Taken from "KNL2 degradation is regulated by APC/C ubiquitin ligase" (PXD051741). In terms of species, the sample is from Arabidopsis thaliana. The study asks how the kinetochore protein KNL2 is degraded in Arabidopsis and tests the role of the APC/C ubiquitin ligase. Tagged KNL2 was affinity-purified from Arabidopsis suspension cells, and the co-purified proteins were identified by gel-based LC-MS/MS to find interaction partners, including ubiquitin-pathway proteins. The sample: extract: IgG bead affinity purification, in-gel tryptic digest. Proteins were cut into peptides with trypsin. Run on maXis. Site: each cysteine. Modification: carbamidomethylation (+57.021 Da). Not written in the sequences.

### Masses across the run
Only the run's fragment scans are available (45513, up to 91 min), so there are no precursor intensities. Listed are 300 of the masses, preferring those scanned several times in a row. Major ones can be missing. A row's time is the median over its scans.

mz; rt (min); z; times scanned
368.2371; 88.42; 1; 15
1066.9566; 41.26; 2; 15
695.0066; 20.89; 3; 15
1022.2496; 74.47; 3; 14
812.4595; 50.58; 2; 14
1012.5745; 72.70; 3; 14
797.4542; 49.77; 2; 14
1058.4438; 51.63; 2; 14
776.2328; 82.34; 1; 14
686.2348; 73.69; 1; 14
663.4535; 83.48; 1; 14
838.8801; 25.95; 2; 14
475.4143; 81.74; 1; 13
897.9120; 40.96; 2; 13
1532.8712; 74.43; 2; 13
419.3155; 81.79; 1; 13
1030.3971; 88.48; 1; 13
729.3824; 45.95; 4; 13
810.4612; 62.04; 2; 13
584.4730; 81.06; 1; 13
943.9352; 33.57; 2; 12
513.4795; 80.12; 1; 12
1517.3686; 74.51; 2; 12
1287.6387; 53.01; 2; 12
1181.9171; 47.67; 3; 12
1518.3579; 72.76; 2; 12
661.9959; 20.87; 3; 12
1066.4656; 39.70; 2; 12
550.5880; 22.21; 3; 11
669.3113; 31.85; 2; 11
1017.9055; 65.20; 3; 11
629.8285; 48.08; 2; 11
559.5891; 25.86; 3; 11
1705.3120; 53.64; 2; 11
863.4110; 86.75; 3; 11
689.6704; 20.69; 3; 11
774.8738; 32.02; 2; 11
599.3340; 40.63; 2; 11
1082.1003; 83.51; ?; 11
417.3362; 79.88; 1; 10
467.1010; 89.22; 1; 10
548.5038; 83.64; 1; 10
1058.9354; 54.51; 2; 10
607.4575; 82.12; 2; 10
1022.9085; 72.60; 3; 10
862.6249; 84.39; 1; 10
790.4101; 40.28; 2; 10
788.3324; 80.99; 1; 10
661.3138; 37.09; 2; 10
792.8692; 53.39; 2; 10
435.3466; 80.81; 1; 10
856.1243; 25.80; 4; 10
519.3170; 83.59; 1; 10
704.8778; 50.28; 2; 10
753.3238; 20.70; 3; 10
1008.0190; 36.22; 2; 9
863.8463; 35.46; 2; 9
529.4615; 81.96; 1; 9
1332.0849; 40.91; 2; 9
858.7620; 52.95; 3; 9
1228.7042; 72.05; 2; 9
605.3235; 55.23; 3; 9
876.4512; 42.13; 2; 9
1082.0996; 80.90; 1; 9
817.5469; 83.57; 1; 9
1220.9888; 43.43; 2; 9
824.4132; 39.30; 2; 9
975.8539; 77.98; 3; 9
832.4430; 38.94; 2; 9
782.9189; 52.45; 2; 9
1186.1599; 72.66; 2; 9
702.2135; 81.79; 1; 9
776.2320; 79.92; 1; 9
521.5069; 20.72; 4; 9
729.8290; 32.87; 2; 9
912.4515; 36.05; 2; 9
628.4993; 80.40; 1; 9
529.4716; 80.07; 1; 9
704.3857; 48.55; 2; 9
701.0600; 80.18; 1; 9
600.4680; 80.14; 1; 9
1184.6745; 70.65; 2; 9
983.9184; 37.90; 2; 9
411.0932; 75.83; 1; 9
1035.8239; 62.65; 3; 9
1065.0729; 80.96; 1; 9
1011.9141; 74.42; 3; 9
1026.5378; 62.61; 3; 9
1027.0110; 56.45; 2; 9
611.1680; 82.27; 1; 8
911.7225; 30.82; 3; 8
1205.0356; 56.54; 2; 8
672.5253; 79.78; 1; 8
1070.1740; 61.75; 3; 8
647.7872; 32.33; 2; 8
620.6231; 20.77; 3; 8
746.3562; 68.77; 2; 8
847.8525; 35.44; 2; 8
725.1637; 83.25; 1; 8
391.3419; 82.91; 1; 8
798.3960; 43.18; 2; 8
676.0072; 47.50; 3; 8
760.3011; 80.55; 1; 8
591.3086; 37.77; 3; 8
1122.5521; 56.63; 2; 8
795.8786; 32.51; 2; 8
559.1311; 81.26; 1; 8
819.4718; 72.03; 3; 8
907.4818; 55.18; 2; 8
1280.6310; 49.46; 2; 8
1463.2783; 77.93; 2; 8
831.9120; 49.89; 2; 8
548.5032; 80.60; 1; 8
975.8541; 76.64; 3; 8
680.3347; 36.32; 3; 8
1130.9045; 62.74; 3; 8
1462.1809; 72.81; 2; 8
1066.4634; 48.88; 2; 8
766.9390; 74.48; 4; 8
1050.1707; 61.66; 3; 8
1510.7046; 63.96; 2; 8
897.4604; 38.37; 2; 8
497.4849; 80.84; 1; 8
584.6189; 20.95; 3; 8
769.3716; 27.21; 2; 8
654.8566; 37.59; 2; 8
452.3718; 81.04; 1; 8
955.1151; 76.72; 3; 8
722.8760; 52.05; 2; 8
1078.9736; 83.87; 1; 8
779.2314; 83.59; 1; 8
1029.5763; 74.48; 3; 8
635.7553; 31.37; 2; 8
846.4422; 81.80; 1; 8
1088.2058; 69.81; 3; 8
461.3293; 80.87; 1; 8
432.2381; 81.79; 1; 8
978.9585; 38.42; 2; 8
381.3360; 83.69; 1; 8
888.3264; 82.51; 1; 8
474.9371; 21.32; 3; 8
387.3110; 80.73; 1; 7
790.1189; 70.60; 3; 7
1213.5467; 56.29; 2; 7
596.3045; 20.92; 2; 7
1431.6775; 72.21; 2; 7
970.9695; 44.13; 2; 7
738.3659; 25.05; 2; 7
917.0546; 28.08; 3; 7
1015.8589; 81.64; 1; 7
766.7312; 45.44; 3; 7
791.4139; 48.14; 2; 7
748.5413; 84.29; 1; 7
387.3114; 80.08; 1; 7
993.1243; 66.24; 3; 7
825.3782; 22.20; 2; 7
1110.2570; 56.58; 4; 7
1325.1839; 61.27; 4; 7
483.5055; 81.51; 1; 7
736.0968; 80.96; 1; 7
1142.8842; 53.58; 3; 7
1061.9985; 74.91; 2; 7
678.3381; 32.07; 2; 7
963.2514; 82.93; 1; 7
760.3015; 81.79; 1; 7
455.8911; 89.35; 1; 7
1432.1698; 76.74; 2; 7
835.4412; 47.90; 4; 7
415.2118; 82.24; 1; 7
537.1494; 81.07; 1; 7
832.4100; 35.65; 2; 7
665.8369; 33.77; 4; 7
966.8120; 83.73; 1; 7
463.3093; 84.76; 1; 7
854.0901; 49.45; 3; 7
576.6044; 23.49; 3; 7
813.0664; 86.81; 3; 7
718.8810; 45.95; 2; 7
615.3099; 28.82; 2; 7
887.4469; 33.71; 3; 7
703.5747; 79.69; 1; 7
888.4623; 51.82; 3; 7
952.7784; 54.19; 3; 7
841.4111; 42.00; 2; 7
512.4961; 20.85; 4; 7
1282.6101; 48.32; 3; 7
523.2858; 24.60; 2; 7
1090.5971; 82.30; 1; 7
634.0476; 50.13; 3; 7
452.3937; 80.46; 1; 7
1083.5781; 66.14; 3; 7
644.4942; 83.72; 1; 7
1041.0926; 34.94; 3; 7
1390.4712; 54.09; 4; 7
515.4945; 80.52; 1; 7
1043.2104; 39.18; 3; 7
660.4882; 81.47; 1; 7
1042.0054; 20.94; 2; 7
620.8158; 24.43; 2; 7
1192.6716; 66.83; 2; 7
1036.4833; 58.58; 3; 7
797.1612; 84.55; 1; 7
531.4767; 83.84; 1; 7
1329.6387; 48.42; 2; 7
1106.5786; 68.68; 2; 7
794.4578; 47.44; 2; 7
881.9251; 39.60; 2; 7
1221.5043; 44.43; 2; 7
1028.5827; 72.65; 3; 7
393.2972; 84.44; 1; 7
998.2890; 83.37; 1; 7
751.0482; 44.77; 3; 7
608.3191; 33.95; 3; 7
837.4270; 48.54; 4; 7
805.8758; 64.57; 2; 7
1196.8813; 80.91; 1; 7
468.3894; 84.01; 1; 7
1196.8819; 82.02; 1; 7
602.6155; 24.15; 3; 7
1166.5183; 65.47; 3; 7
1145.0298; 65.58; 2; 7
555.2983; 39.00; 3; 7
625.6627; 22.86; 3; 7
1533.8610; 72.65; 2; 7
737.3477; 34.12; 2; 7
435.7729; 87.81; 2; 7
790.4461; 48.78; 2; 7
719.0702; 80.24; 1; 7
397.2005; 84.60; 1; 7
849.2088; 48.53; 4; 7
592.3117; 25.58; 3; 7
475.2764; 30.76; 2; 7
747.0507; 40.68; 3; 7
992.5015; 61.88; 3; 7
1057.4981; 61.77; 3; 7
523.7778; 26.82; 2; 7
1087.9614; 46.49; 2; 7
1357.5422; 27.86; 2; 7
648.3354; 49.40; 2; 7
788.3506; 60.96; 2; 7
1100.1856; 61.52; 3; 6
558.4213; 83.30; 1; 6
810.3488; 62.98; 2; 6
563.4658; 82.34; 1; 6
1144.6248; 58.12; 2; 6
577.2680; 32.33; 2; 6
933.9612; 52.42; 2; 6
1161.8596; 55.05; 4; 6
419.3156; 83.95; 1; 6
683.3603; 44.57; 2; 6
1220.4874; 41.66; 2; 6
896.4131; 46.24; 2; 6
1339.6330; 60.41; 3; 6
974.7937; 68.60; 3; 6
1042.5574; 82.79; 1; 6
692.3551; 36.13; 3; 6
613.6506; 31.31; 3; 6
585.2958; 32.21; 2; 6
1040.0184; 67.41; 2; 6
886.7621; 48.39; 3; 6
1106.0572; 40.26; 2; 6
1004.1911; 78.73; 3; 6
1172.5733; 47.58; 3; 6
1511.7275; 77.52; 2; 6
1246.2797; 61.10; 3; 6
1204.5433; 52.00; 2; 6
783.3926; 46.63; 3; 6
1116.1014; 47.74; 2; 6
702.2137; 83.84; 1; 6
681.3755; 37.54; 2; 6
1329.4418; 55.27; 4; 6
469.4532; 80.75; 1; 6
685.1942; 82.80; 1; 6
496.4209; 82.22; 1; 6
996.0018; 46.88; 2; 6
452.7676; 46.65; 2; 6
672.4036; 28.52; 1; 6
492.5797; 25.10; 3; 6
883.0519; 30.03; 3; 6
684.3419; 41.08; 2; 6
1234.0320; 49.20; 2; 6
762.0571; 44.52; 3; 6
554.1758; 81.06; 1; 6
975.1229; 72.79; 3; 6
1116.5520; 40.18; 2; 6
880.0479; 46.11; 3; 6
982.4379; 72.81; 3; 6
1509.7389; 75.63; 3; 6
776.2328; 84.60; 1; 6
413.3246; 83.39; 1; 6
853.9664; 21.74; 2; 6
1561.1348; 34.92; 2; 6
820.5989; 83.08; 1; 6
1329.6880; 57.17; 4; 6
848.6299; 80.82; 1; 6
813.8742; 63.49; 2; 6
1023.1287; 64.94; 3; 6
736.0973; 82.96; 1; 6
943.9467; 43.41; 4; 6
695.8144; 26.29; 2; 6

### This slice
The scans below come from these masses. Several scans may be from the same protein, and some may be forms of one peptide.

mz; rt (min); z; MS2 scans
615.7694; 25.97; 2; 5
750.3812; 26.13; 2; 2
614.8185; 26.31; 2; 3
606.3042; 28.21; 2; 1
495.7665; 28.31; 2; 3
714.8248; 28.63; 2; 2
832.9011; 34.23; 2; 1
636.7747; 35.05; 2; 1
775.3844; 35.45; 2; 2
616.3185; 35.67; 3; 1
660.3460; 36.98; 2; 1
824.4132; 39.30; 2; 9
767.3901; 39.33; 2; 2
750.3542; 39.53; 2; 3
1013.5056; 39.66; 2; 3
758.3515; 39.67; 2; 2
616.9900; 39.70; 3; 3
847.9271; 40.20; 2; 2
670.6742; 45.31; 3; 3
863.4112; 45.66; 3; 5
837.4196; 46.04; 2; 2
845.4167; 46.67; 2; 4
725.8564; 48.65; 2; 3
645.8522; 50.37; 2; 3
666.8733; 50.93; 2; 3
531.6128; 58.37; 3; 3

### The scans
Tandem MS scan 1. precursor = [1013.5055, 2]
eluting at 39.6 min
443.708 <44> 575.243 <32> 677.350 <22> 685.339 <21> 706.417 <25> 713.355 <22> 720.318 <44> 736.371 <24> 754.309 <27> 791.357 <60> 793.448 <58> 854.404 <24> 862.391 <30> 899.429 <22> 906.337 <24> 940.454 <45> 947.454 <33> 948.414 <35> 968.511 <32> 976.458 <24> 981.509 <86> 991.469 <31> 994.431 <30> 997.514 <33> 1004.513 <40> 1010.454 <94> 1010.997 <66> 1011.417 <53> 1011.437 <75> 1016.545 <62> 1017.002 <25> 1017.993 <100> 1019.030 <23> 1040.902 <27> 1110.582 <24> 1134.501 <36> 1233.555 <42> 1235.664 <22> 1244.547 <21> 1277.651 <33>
ID: GEEKEFAAEEISSM[Oxidation]VLIK [high]
Labelled peaks: prec-CH4SO++ 981.509, b7 791.357, y7 793.448, b17++ 940.454, b6 720.318, b11 1233.555, prec-H2O++ 1004.513, b8 862.391, y6 706.417, y11 1235.664

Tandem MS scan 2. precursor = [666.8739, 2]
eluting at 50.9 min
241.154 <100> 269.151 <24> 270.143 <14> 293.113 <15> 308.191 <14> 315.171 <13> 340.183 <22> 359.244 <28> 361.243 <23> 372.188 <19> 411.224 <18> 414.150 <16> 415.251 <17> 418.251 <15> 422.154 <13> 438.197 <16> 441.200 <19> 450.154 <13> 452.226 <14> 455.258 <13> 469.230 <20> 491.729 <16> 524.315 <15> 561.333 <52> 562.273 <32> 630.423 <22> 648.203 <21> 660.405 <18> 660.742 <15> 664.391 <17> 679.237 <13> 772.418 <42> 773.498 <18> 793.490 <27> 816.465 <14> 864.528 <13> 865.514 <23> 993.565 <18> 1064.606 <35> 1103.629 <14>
ID: [Delta:H(2)C(2)]-EIAEAYLGVTIK [high]
Labelled peaks: a2 241.154, y10 1064.606, y7 793.490, b2 269.151, y3 361.243, y6 630.423, b3 340.183, b4 469.230, y9 993.565, y8 864.528

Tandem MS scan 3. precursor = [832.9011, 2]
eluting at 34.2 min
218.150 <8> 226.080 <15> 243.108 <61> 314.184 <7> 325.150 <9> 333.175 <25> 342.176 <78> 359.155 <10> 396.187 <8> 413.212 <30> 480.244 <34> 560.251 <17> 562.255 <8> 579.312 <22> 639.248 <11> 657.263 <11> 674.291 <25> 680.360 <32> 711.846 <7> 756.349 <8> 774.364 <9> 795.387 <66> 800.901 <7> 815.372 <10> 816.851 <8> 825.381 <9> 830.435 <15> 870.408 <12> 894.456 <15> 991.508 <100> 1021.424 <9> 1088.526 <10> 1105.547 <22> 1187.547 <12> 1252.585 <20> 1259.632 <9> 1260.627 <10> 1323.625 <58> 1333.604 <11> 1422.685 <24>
ID: NQVAM[Oxidation]NPVN[Deamidated]TVFDAK [very high]
Labelled peaks: y9 991.508, b3 342.176, y7 795.387, b2 243.108, y12 1323.625, y4 480.244, y6 680.360, b4 413.212, y3 333.175, b6 674.291, y13 1422.685, y5 579.312, y10 1105.547, y11 1252.585, b5 560.251, y8 894.456, b2-NH3 226.080, b8 870.408, b6-NH3 657.263, y10-NH3 1088.526, b3-NH3 325.150, b4-NH3 396.187, y2 218.150, prec-CH4SO++ 800.901, y13++ 711.846, a3 314.184

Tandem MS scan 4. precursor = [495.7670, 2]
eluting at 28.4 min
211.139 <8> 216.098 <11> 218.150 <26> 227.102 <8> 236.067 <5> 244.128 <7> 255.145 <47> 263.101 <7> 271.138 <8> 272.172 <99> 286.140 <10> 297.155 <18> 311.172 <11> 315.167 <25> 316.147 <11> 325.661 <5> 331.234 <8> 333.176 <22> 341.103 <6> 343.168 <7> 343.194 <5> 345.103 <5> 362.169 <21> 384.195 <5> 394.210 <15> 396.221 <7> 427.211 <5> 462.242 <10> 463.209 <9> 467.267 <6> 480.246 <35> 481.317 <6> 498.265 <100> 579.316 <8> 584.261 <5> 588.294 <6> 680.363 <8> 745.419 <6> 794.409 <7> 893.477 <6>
Compared with scan 3, the neutral mass is about 674.27 Da lighter. Recurring here: scan 3's y2, y3, y4, y5 and y6.
ID: PVNTVFDAK [very high]
Labelled peaks: y4 480.246, y2 218.150, y3-H2O 315.167, y3 333.176, int VFD 362.169, b4-H2O 394.210, y3-NH3 316.147, b3 311.172, y4-H2O 462.242, y6 680.363, y5 579.316, y7 794.409, y8 893.477

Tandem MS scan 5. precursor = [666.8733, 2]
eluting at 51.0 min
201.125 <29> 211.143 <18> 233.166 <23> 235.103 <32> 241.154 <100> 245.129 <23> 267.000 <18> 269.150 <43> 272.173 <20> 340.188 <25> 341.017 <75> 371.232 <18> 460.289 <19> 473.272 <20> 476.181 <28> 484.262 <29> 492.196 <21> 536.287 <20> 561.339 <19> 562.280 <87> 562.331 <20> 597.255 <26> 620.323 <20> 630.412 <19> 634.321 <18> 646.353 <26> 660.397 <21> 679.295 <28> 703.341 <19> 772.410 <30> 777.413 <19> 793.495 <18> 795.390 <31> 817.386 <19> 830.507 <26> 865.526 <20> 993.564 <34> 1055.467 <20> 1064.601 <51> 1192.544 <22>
ID: [Delta:H(2)C(2)]-EIAEAYLGVTIK [low]
Labelled peaks: a2 241.154, y10 1064.601, b2 269.150, y9 993.564, b3 340.188, y6 630.412, b6 703.341, int LGVT 371.232, y7 793.495

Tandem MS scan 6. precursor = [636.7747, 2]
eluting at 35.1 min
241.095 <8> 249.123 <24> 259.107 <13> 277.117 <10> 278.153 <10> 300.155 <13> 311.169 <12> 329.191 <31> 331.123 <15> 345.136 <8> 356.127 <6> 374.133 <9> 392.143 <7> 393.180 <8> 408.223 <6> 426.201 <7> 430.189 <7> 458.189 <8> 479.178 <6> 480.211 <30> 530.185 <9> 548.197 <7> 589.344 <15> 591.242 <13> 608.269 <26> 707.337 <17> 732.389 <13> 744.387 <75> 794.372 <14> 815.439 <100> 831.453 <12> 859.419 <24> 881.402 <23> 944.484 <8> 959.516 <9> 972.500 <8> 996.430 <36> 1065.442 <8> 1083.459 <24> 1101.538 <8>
ID: [Acetyl]-FSDSSVQSDMK [high]
Labelled peaks: y9 996.430, y4 480.211, y5 608.269, y10 1083.459, a2 249.123, y8 881.402, y6 707.337, int QSD 331.123, y7 794.372, b2-H2O 259.107, y5-NH3 591.242, b2 277.117, y2 278.153, b3-H2O 374.133, y10-H2O 1065.442, y3 393.180, int VQSD 430.189, b5-H2O 548.197, b3 392.143, b4 479.178

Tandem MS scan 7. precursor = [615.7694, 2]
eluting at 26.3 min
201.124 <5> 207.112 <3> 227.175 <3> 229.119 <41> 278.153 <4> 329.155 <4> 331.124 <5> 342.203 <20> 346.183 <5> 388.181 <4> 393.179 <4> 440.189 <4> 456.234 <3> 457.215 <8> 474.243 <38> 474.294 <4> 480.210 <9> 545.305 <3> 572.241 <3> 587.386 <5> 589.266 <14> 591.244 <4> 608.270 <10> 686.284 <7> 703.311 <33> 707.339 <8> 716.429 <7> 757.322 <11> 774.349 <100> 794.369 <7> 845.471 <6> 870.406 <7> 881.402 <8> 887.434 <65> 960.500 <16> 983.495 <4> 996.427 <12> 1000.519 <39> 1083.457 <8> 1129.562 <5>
Relative to scan 6, the neutral mass is about 42.01 Da lighter. Recurring here: scan 6's y3, y4, y5, y6, y7, y8, y9 and y10.
ID: FSDSSVQSDMK [high]
Labelled peaks: y9 996.427, y5 608.270, y4 480.210, y8 881.402, y10 1083.457, y6 707.339, y7 794.369, y5-NH3 591.244, y3 393.179, y2 278.153, a2 207.112
Another precursor seems to contribute: VEIIANDQGNR, 2+, precursor 614.82. Ions: b2 229.119, b3 342.203, y3 346.183, y4 474.243, y5 589.266, y6 703.311, y7 774.349, y8 887.434, y9 1000.519, y10 1129.562

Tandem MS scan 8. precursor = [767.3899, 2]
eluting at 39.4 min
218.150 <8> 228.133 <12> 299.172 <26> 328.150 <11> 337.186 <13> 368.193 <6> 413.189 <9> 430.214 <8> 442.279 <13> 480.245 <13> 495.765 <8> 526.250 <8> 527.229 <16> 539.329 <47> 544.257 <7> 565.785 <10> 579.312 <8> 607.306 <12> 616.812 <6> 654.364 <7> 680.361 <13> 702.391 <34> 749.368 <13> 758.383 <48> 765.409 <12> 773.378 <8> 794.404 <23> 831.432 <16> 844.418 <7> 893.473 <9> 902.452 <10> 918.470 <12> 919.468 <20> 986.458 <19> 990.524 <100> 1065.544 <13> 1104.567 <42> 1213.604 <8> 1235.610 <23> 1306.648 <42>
Compared with scan 4, the neutral mass is about 543.25 Da heavier. Shared peaks include scan 4's y2, y4, y5, y6, y7 and y8.
ID: QVAMNPVNTVFDAK [very high]
Labelled peaks: y9 990.524, prec-H2O++ 758.383, y10 1104.567, y12 1306.648, b3 299.172, y11 1235.610, y7 794.404, b5-NH3 527.229, y4 480.245, y6 680.361, b2 228.133, b4-NH3 413.189, y8 893.473, y5 579.312, y9++ 495.765, y2 218.150, b4 430.214, b5 544.257

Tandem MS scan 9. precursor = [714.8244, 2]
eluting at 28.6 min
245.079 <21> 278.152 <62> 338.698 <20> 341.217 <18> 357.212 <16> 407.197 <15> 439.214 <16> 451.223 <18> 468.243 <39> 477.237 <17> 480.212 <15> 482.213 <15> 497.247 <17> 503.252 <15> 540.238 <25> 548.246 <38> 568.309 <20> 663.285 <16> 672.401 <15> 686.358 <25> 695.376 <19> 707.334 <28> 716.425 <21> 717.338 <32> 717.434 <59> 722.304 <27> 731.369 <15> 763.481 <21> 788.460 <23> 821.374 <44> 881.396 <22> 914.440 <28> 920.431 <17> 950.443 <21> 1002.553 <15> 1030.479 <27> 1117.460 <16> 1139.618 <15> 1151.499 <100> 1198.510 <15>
ID: [Acetyl]-RFSDSSVQSDMK [very low]
Labelled peaks: b10 1151.499, y2 278.152, b7 821.374, b4 548.246, y6 707.334, b6 722.304, y8 881.396, y4 480.212

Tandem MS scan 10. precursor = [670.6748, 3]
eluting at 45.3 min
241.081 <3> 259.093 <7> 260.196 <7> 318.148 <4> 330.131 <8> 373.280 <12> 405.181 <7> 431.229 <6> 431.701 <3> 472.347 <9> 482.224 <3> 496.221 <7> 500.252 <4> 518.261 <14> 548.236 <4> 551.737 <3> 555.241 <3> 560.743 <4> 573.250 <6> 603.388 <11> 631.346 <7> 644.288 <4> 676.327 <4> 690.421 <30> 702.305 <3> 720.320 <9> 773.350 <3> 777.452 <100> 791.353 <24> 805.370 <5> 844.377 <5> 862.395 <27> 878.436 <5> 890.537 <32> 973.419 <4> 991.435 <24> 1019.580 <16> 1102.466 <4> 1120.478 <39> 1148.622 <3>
Against scan 1, this peptide measures about 15.99 Da lighter. Shared peaks include scan 1's b6, b7 and b8. Shifted by that mass: scan 1's y6 to 690.421, y7 to 777.452.
ID: GEEKEFAAEEISSMVLIK [very high]
Labelled peaks: y7 777.452, b10 1120.478, y8 890.537, y6 690.421, b8 862.395, b7 791.353, b9 991.435, y9 1019.580, y3 373.280, y5 603.388, y4 472.347, b6 720.320, int AEE 330.131, b9++ 496.221, y2 260.196, int SSMV 405.181, int EE 259.093, int SMVL 431.229, b5 573.250, b8-H2O 844.377, b9-H2O 973.419, b10-H2O 1102.466, b10++ 560.743, int SMV 318.148, b8++ 431.701, b7-H2O 773.350, int EE-H2O 241.081, y10 1148.622, b5-H2O 555.241, b10-H2O++ 551.737, b6-H2O 702.305

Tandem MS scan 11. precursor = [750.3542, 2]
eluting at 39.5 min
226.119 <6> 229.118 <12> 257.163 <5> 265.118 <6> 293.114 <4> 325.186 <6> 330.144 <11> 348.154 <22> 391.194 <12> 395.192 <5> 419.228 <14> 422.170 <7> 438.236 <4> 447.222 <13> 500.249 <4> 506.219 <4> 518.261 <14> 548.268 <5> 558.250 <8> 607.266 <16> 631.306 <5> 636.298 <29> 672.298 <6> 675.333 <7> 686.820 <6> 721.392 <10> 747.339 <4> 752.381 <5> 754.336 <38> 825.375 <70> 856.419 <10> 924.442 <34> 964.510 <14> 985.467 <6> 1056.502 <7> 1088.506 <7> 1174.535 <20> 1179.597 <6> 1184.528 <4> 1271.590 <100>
ID: [Delta:H(2)C(2)]-TTPSYVAFTDSER [high]
Labelled peaks: y11 1271.590, y7 825.375, y6 754.336, y8 924.442, y11++ 636.298, int PSY 348.154, y10 1174.535, y5 607.266, int PSYVA 518.261, int VAFT 419.228, int PSYV 447.222, y3 391.194, b2 229.118, int PSY-H2O 330.144, b5-H2O 558.250, b6 675.333, y12++ 686.820, b4-H2O 395.192, y4 506.219

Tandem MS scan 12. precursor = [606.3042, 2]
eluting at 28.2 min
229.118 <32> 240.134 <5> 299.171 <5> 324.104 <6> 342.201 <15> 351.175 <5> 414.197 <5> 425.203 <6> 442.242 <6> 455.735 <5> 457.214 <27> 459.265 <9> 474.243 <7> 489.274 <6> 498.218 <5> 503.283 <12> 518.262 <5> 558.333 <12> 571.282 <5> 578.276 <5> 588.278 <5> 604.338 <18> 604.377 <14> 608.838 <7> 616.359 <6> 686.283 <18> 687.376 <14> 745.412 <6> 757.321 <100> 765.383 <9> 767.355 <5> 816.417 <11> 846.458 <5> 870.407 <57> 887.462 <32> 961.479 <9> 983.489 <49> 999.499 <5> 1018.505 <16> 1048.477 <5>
ID: VEIIAN[Ammonia-loss]DQGNR [low]; VEIIANDQGN[Ammonia-loss]R [very low]; VEIIANDQ[Ammonia-loss]GNR [very low]
Labelled peaks under the best match: y7 757.321, y8 870.407, y9 983.489, b2 229.118, y4-NH3 457.214, y6 686.283, b3 342.201, y4 474.243

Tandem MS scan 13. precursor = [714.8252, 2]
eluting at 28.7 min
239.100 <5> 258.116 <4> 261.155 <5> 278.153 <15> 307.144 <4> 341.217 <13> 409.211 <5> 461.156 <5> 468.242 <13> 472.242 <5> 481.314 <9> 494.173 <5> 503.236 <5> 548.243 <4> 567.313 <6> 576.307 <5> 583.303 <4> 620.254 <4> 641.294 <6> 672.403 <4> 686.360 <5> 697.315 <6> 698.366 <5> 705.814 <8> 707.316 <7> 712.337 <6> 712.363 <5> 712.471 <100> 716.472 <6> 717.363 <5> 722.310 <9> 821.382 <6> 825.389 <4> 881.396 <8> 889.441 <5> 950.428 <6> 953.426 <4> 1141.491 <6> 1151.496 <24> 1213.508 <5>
ID: [Acetyl]-RFSDSSVQSDMK [very low]
Labelled peaks: b10 1151.496, y2 278.153, b6 722.310, prec-H2O++ 705.814, y8 881.396, b7 821.382, y11-NH3 1213.508, b4 548.243

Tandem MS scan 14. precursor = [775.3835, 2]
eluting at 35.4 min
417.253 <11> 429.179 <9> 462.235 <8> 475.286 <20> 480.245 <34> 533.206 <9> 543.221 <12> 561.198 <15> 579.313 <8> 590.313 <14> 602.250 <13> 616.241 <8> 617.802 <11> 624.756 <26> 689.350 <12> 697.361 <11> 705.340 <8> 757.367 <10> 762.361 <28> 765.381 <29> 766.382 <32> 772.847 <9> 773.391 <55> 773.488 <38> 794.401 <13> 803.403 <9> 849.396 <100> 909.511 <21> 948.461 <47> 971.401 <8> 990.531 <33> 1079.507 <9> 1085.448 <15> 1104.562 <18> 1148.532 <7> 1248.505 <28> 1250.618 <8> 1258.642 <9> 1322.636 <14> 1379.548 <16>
Against scan 8, the neutral mass is about 15.99 Da heavier. Recurring here: scan 8's y4, y5, y7, y9 and y10. Moved by the same mass: scan 8's y12 to 1322.636.
ID: QVAM[Oxidation]NPVNTVFDAK [high]
Labelled peaks: y4 480.245, y9 990.531, prec-H2O++ 766.382, y10 1104.562, y12 1322.636, y7 794.401, b5-NH3 543.221, b4-NH3 429.179, y12-CH4SO 1258.642, y4-H2O 462.235, y5 579.313

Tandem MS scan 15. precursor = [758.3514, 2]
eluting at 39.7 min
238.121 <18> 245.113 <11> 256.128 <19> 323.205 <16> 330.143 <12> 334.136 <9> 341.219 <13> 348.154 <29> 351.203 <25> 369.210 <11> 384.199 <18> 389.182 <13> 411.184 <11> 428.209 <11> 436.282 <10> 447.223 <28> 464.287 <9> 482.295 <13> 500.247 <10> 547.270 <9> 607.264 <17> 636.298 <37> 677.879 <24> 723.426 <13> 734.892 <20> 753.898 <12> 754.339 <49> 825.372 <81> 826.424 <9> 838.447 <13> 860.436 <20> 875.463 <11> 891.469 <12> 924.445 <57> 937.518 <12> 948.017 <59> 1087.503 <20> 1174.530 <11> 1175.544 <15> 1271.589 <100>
Against scan 11, this peptide measures about 15.99 Da heavier. Recurring here: scan 11's y5, y6, y7, y8, y10, y11 and y11++. Shifted by that mass: that scan's b2 to 245.113.
ID: [Acetyl]-TTPSYVAFTDSER [moderate]
Labelled peaks: y11 1271.589, y7 825.372, y8 924.445, y6 754.339, y11++ 636.298, int PSY 348.154, int PSYV 447.223, y9 1087.503, y5 607.264, int PSY-H2O 330.143, y10 1174.530, b2 245.113, b4-H2O 411.184

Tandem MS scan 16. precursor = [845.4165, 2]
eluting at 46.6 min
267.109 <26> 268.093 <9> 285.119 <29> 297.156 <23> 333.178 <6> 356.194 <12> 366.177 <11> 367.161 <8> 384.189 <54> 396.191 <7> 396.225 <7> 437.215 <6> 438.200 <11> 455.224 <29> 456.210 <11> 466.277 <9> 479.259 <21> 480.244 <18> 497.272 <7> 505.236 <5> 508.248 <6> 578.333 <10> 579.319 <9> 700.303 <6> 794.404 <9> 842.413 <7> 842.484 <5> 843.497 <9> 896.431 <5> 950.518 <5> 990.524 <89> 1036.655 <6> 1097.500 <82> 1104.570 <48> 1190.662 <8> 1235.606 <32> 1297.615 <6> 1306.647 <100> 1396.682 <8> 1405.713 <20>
ID: [Acetyl]-NQVAMNPVNTVFDAK [low]
Labelled peaks: y12 1306.647, y9 990.524, b3 384.189, y10 1104.570, y11 1235.606, b4 455.224, b2 285.119, b2-H2O 267.109, y13 1405.713, y4 480.244, a3 356.194, b4-NH3 438.200, b3-H2O 366.177, b2-NH3 268.093, y7 794.404, y5 579.319, b3-NH3 367.161, b6 700.303, y3 333.178, b4-H2O 437.215, b8 896.431

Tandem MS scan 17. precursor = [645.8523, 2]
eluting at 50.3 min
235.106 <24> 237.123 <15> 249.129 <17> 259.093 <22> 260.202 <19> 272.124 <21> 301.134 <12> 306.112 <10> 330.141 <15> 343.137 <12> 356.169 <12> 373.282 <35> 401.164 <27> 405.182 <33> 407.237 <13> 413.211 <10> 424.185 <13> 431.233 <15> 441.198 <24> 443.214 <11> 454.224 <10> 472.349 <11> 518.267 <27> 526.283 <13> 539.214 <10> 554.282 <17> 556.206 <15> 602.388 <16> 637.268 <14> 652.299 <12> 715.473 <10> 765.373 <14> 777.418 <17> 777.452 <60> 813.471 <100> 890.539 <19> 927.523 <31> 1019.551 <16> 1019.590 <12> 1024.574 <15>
Relative to scan 10, this peptide measures about 719.31 Da lighter. Shared peaks include scan 10's y3, y4, y7, y8 and y9. Shifted by that mass: that scan's b9 to 272.124 (b3 here), b10 to 401.164 (b4 here).
ID: AAEEISSMVLIK [very high]
Labelled peaks: y7 777.452, y3 373.282, int SSMV 405.182, b4 401.164, b3 272.124, y8 890.539, int SMVL 431.233, y9 1019.590, y4 472.349, int AEEI 443.214, int SSM 306.112

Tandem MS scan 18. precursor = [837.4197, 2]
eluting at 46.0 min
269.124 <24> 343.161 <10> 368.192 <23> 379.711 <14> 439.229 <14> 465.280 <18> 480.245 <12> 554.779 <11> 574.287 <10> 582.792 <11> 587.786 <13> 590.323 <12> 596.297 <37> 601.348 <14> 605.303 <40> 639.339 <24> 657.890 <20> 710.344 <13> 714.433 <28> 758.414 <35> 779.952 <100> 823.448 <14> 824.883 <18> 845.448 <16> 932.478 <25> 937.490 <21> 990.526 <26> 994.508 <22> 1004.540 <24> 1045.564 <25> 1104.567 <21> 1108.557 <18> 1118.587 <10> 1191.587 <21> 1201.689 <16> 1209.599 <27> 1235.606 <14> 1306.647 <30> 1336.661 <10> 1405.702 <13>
ID: [Delta:H(2)C(2)]-NQVAMNPVNTVFDAK [low]
Labelled peaks: y12 1306.647, y9 990.526, b2 269.124, b3 368.192, y10 1104.567, b4 439.229, y11 1235.606, y13 1405.702, y4 480.245

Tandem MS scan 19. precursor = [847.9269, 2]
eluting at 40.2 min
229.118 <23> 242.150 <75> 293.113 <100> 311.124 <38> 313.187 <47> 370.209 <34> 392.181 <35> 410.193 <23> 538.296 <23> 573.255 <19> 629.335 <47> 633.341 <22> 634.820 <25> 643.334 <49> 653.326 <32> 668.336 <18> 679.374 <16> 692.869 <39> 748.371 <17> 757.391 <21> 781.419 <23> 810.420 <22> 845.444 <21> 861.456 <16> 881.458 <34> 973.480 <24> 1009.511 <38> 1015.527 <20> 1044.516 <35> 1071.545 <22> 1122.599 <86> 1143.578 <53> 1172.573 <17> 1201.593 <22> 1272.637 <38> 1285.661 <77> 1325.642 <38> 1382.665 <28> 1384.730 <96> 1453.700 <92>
ID: IQAGPADKPMIYVEY [very high]
Labelled peaks: y2-H2O 293.113, b13 1384.730, y13 1453.700, b11 1122.599, b12 1285.661, b2 242.150, b12++ 643.334, b3 313.187, b13++ 692.869, y2 311.124, y11 1325.642, b10 1009.511, y3-H2O 392.181, b4 370.209, b7 653.326, y12 1382.665, b12-NH3++ 634.820, y3 410.193, b8 781.419, b6 538.296, int VE 229.118, b14++ 757.391, y4 573.255

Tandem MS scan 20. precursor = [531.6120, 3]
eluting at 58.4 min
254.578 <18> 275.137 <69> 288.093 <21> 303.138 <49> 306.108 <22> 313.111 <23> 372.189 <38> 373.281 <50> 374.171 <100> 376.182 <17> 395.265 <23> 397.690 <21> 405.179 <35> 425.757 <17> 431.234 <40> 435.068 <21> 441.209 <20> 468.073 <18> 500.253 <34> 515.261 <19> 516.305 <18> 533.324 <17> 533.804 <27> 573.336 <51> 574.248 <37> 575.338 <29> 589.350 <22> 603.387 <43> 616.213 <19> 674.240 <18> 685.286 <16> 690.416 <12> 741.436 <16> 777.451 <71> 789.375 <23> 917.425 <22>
Against scan 17, the neutral mass is about 302.12 Da heavier. The peaks in common include scan 17's y3 and y7. Moved by the same mass: that scan's b3 to 574.248 (b5 here).
ID: [Delta:H(2)C(2)]-EFAAEEISSMVLIK [high]
Labelled peaks: b3 374.171, y7 777.451, a2 275.137, y3 373.281, b2 303.138, y5 603.387, int SMVL 431.234, b5 574.248, int SSMV 405.179, int SSM 306.108, b6-H2O 685.286, y6 690.416

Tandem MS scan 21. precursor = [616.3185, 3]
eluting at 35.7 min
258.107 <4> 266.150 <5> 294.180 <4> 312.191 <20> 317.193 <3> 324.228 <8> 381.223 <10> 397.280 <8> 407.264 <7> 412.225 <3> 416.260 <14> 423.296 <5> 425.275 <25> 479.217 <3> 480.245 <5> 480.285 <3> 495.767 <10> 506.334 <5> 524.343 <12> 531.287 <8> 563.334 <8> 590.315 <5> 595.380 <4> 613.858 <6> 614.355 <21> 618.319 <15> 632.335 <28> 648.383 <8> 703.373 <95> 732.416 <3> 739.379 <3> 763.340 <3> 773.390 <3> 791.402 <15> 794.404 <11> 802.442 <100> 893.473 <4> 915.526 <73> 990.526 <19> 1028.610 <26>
Relative to scan 8, the neutral mass is about 313.17 Da heavier. The peaks in common include that scan's y4, y7, y8, y9 and y9++.
ID: AKNQVAMNPVNTVFDAK [moderate]
Labelled peaks: y9 990.526, y7 794.404, y9++ 495.767, y4 480.245, y8 893.473

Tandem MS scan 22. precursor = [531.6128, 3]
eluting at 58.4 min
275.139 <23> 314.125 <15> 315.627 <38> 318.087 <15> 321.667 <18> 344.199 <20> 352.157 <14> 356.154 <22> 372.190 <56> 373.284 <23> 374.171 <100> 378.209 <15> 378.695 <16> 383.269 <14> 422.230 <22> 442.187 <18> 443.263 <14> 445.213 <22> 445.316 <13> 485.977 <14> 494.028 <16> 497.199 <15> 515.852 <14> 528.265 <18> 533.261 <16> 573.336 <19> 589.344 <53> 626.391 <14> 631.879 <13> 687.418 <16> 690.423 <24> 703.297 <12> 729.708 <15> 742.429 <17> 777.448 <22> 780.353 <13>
ID: [Delta:H(2)C(2)]-EFAAEEISSMVLIK [low]
Labelled peaks: b3 374.171, y6 690.423, a2 275.139, y3 373.284, b3-H2O 356.154, b4 445.213, y7 777.448, int MVL 344.199, b6 703.297

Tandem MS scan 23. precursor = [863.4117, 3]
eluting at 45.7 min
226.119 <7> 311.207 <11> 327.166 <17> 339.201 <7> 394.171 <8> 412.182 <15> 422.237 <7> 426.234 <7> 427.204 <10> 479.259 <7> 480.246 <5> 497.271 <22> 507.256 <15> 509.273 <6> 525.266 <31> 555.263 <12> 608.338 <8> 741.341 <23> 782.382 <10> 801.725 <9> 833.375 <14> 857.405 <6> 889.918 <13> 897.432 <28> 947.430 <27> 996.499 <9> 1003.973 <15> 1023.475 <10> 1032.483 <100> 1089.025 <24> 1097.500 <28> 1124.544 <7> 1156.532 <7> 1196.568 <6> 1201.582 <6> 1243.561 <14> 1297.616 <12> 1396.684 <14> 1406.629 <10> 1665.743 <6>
ID: GEGPAIGIDLGTTYSCVGVWQHDR [very high]
Labelled peaks: y18++ 1032.483, b6 525.266, y7 897.432, y16++ 947.430, y19++ 1089.025, y5 741.341, a6 497.271, b5 412.182, b6-H2O 507.256, y17++ 1003.973, y10 1243.561, y14++ 833.375, y15++ 889.918, y4 555.263, y3 427.204, y21+++ 782.382, y18-H2O++ 1023.475, y11 1406.629, y8 996.499, b5-H2O 394.171, y20++ 1124.544, int GPAI 339.201, y9 1156.532, int GPA 226.119, y14 1665.743, y22++ 1201.582, prec-H2O+++ 857.405

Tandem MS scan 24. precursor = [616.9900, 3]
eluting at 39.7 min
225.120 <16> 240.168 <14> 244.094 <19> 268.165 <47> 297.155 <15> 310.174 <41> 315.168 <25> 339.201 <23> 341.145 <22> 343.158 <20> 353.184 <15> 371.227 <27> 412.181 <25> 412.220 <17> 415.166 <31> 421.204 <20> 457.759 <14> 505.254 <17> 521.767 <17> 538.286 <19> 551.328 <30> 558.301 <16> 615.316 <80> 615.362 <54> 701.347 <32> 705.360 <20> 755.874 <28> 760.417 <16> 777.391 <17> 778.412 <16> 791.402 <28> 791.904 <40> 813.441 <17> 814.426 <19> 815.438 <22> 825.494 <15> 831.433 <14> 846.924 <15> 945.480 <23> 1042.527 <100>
ID: [Delta:H(2)C(2)]-IQAGPADKPMIYVEYK [high]
Labelled peaks: y8 1042.527, b2 268.165, y2 310.174, y14++ M+1 791.904, y5 701.347, y14++ 791.402, y13++ 755.874, y7 945.480, b3 339.201, int GPAD 341.145, y3-H2O 421.204, y4 538.286, y6 814.426, int PADK 412.220, y8++ 521.767, int AGPA 297.155, y15-NH3++ 846.924, a2 240.168

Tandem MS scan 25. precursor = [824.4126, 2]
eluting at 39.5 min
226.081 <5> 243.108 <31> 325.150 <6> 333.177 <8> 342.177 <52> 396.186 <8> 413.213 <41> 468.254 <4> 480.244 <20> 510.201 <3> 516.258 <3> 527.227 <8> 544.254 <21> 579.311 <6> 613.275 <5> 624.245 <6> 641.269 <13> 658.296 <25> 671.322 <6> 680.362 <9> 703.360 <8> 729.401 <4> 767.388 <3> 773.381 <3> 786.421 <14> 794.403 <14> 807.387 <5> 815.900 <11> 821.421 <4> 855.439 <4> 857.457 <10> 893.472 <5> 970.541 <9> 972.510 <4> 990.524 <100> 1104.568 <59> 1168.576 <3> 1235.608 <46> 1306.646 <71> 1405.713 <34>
Against scan 8, this peptide measures about 114.05 Da heavier. Recurring here: that scan's y5, y6, y7, y8, y9, y10, y11 and y12. Moved by the same mass: scan 8's b2 to 342.177 (b3 here), b3 to 413.213 (b4 here), b4 to 544.254 (b5 here), b5 to 658.296 (b6 here).
ID: NQVAMNPVNTVFDAK [very high]
Labelled peaks: y9 990.524, y12 1306.646, y10 1104.568, b3 342.177, y11 1235.608, b4 413.213, y13 1405.713, b2 243.108, b6 658.296, b5 544.254, y4 480.244, y7 794.403, b6-NH3 641.269, prec-NH3++ 815.900, y6 680.362, b5-NH3 527.227, y13++ 703.360, b4-NH3 396.186, y3 333.177, y5 579.311, b3-NH3 325.150, b2-NH3 226.081, y8 893.472, y9-H2O 972.510, a5 516.258, b11 1168.576, y14++ 767.388

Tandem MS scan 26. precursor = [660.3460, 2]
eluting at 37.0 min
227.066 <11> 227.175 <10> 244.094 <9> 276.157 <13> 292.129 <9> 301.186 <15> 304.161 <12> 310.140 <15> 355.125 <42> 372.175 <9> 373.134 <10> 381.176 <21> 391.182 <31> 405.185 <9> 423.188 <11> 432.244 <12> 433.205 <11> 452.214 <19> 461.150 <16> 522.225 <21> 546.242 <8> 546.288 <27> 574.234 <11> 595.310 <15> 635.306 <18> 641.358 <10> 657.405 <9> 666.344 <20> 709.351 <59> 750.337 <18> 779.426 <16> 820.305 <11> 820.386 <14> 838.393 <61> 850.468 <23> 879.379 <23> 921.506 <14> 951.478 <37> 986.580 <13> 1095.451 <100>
ID: EPTAAAIAYGLDK [very high]
Labelled peaks: y8 850.468, b4-H2O 381.176, y6 666.344, b5-H2O 452.214, y7 779.426, b3-H2O 310.140, y5 595.310, y9 921.506, y4 432.244

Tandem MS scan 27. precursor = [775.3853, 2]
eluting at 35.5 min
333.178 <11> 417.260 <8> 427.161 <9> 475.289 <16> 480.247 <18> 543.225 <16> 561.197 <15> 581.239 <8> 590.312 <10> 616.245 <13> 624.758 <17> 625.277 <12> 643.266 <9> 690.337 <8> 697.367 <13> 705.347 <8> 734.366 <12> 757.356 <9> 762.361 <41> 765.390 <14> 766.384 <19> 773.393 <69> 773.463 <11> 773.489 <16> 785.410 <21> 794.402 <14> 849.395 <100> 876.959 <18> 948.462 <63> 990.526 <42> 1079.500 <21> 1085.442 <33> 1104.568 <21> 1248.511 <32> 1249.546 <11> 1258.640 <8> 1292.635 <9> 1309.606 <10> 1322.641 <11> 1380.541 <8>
The same precursor as scan 14 and at about the same time. Recurring here: scan 14's y4, y7, y9, y10 and y12.
ID: QVAM[Oxidation]NPVNTVFDAK [high]
Labelled peaks: y9 990.526, y10 1104.568, prec-H2O++ 766.384, y4 480.247, b5-NH3 543.225, y7 794.402, y12 1322.641, y3 333.178, y12-CH4SO 1258.640

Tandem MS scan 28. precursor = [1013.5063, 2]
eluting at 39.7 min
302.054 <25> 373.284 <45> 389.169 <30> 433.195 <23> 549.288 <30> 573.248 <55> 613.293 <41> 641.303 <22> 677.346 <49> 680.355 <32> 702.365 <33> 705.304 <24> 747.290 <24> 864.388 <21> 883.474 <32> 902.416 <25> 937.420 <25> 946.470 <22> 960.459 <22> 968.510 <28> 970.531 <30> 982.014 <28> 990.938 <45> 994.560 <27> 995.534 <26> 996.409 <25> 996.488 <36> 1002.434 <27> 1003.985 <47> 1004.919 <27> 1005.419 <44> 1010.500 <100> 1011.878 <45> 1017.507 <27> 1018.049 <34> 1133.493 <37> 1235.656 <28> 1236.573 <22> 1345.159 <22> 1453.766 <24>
ID: GEEKEFAAEEISSM[Oxidation]VLIK [low]
Labelled peaks: b5 573.248, y3 373.284, y11 1235.656, y13 1453.766

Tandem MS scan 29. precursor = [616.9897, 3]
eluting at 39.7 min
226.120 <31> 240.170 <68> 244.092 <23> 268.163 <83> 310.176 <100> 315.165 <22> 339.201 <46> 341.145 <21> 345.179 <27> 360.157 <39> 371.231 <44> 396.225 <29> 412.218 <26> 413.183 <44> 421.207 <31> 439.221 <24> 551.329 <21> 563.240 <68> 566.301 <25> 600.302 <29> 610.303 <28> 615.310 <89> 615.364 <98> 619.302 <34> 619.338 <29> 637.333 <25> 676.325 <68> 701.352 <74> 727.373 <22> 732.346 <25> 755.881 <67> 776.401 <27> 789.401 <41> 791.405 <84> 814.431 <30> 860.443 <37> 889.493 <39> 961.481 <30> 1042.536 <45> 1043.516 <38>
The same precursor as scan 24 and at about the same time. The peaks in common include scan 24's b2, b3, y2, y5, y6, y8, y13++ and y14++.
ID: [Delta:H(2)C(2)]-IQAGPADKPMIYVEYK [high]
Labelled peaks: y2 310.176, y14++ 791.405, b2 268.163, y5 701.352, a2 240.170, y13++ 755.881, b3 339.201, y8 1042.536, y3-H2O 421.207, int AGP 226.120, y6 814.431, b4 396.225, int PADK 412.218, b11-NH3++ 566.301, y3 439.221, y12++ 727.373, int ADK 315.165, int GPAD 341.145

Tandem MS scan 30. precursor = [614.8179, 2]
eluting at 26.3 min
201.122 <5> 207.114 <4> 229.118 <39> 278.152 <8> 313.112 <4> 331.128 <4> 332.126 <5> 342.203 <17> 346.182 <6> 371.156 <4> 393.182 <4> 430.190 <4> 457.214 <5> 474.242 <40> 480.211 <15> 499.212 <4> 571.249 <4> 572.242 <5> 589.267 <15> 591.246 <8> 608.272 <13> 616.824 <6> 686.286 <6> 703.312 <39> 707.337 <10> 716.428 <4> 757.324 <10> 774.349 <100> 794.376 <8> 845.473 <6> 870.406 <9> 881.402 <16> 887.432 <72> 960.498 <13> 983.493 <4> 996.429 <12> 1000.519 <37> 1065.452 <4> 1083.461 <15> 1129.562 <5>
ID: VEIIANDQGNR [very high]
Labelled peaks: y7 774.349, y8 887.432, y4 474.242, y6 703.312, b2 229.118, y9 1000.519, b3 342.203, y5 589.267, y7-NH3 757.324, y8-NH3 870.406, y3 346.182, y6-NH3 686.286, a2 201.122, y10 1129.562, y4-NH3 457.214, y5-NH3 572.242, y9-NH3 983.493
Another precursor seems to contribute: FSDSSVQSDMK, 2+, precursor 615.77. Ions: y2 278.152, y3 393.182, y4 480.211, y5 608.272, y6 707.337, y7 794.376, y8 881.402, y9 996.429, y10 1083.461

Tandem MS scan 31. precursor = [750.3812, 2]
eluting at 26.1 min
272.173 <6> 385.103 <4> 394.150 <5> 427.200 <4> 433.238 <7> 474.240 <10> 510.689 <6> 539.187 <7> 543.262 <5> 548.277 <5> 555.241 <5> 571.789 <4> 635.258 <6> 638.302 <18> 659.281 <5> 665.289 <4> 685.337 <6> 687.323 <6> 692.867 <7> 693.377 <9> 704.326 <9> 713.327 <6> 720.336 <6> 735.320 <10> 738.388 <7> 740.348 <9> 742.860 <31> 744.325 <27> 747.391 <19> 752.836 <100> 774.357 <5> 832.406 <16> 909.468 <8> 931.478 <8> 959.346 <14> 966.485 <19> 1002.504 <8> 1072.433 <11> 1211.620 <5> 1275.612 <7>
ID: DRVEIIANDQGNR [moderate]
Labelled peaks: y4 474.240, y12++ 692.867, y7 774.357, b11 1211.620

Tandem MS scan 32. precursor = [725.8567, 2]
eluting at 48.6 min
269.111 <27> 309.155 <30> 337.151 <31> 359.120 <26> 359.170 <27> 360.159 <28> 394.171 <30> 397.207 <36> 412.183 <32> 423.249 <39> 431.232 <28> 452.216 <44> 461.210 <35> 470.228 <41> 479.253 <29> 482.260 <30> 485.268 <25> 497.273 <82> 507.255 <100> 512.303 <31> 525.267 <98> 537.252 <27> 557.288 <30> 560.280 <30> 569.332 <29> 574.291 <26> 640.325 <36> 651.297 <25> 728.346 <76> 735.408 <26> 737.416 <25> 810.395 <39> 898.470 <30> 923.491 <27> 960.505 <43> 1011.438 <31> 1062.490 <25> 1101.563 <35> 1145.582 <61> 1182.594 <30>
Compared with scan 23, the neutral mass is about 1137.51 Da lighter. Recurring here: scan 23's b5 and b6. Moved by the same mass: that scan's y11 to 269.111 (y2 here).
ID: GEGPAIGIDLGTTYS [high]
Labelled peaks: b6-H2O 507.255, b6 525.267, a6 497.273, b9 810.395, b5 412.183, b13 1182.594, b5-H2O 394.171, b10 923.491, y2 269.111

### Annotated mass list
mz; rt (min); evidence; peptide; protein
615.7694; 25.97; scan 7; FSDSSVQSDMK; HSP70-1
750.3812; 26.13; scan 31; DRVEIIANDQGNR (uncertain); HSP70-1 (or a close relative), if the peptide is right
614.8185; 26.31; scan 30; VEIIANDQGNR; HSP70-1 (or a close relative)
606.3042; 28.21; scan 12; VEIIAN[Ammonia-loss]DQGNR (uncertain); HSP70-1 (or a close relative), if the peptide is right
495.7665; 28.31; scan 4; PVNTVFDAK; HSP70-1 (or a close relative)
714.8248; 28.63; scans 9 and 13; [Acetyl]-RFSDSSVQSDMK (only a guess); HSP70-1, if the peptide is right
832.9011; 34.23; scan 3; NQVAM[Oxidation]NPVN[Deamidated]TVFDAK; HSP70-1 (or a close relative)
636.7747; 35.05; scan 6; [Acetyl]-FSDSSVQSDMK; HSP70-1
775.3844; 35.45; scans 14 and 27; QVAM[Oxidation]NPVNTVFDAK; HSP70-1 (or a close relative)
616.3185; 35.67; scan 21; AKNQVAMNPVNTVFDAK (uncertain); HSP70-1 (or a close relative), if the peptide is right
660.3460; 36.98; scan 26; EPTAAAIAYGLDK; HSP70-1 (or a close relative)
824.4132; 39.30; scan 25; NQVAMNPVNTVFDAK; HSP70-1 (or a close relative)
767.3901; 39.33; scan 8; QVAMNPVNTVFDAK; HSP70-1 (or a close relative)
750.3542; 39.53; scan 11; [Delta:H(2)C(2)]-TTPSYVAFTDSER; HSP70-1 (or a close relative)
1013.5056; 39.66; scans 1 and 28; GEEKEFAAEEISSM[Oxidation]VLIK; HSP70-1
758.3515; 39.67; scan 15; [Acetyl]-TTPSYVAFTDSER (uncertain); HSP70-1 (or a close relative), if the peptide is right
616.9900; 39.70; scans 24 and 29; [Delta:H(2)C(2)]-IQAGPADKPMIYVEYK; HSP70-1
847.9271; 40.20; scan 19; IQAGPADKPMIYVEY; HSP70-1
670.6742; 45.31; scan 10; GEEKEFAAEEISSMVLIK; HSP70-1
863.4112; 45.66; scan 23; GEGPAIGIDLGTTYSCVGVWQHDR; HSP70-1 (or a close relative)
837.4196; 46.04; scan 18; [Delta:H(2)C(2)]-NQVAMNPVNTVFDAK (only a guess); HSP70-1 (or a close relative), if the peptide is right
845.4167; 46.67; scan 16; [Acetyl]-NQVAMNPVNTVFDAK (only a guess); HSP70-1 (or a close relative), if the peptide is right
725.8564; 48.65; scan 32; GEGPAIGIDLGTTYS; HSP70-1 (or a close relative)
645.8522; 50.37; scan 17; AAEEISSMVLIK; HSP70-1 (or a close relative)
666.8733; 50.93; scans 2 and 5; [Delta:H(2)C(2)]-EIAEAYLGVTIK; HSP70-1
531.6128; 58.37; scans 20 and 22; [Delta:H(2)C(2)]-EFAAEEISSMVLIK; HSP70-1

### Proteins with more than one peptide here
- Scans 1, 2, 3, 4, 6, 7, 8, 10, 11, 14, 17, 19, 20, 23, 24, 25, 26, 27, 29, 30 and 32: 15 peptides of Heat shock 70 kDa protein 1 (HSP70-1, P22953). These scans cover residues 5-52, 60-74, 81-91, 97-130, 133-144 and 179-191 of its 651 residues. 9 of the peptides could also come from a close relative. Scans 5, 9, 12, 13, 15, 16, 18, 21, 22, 28 and 31 may belong here too.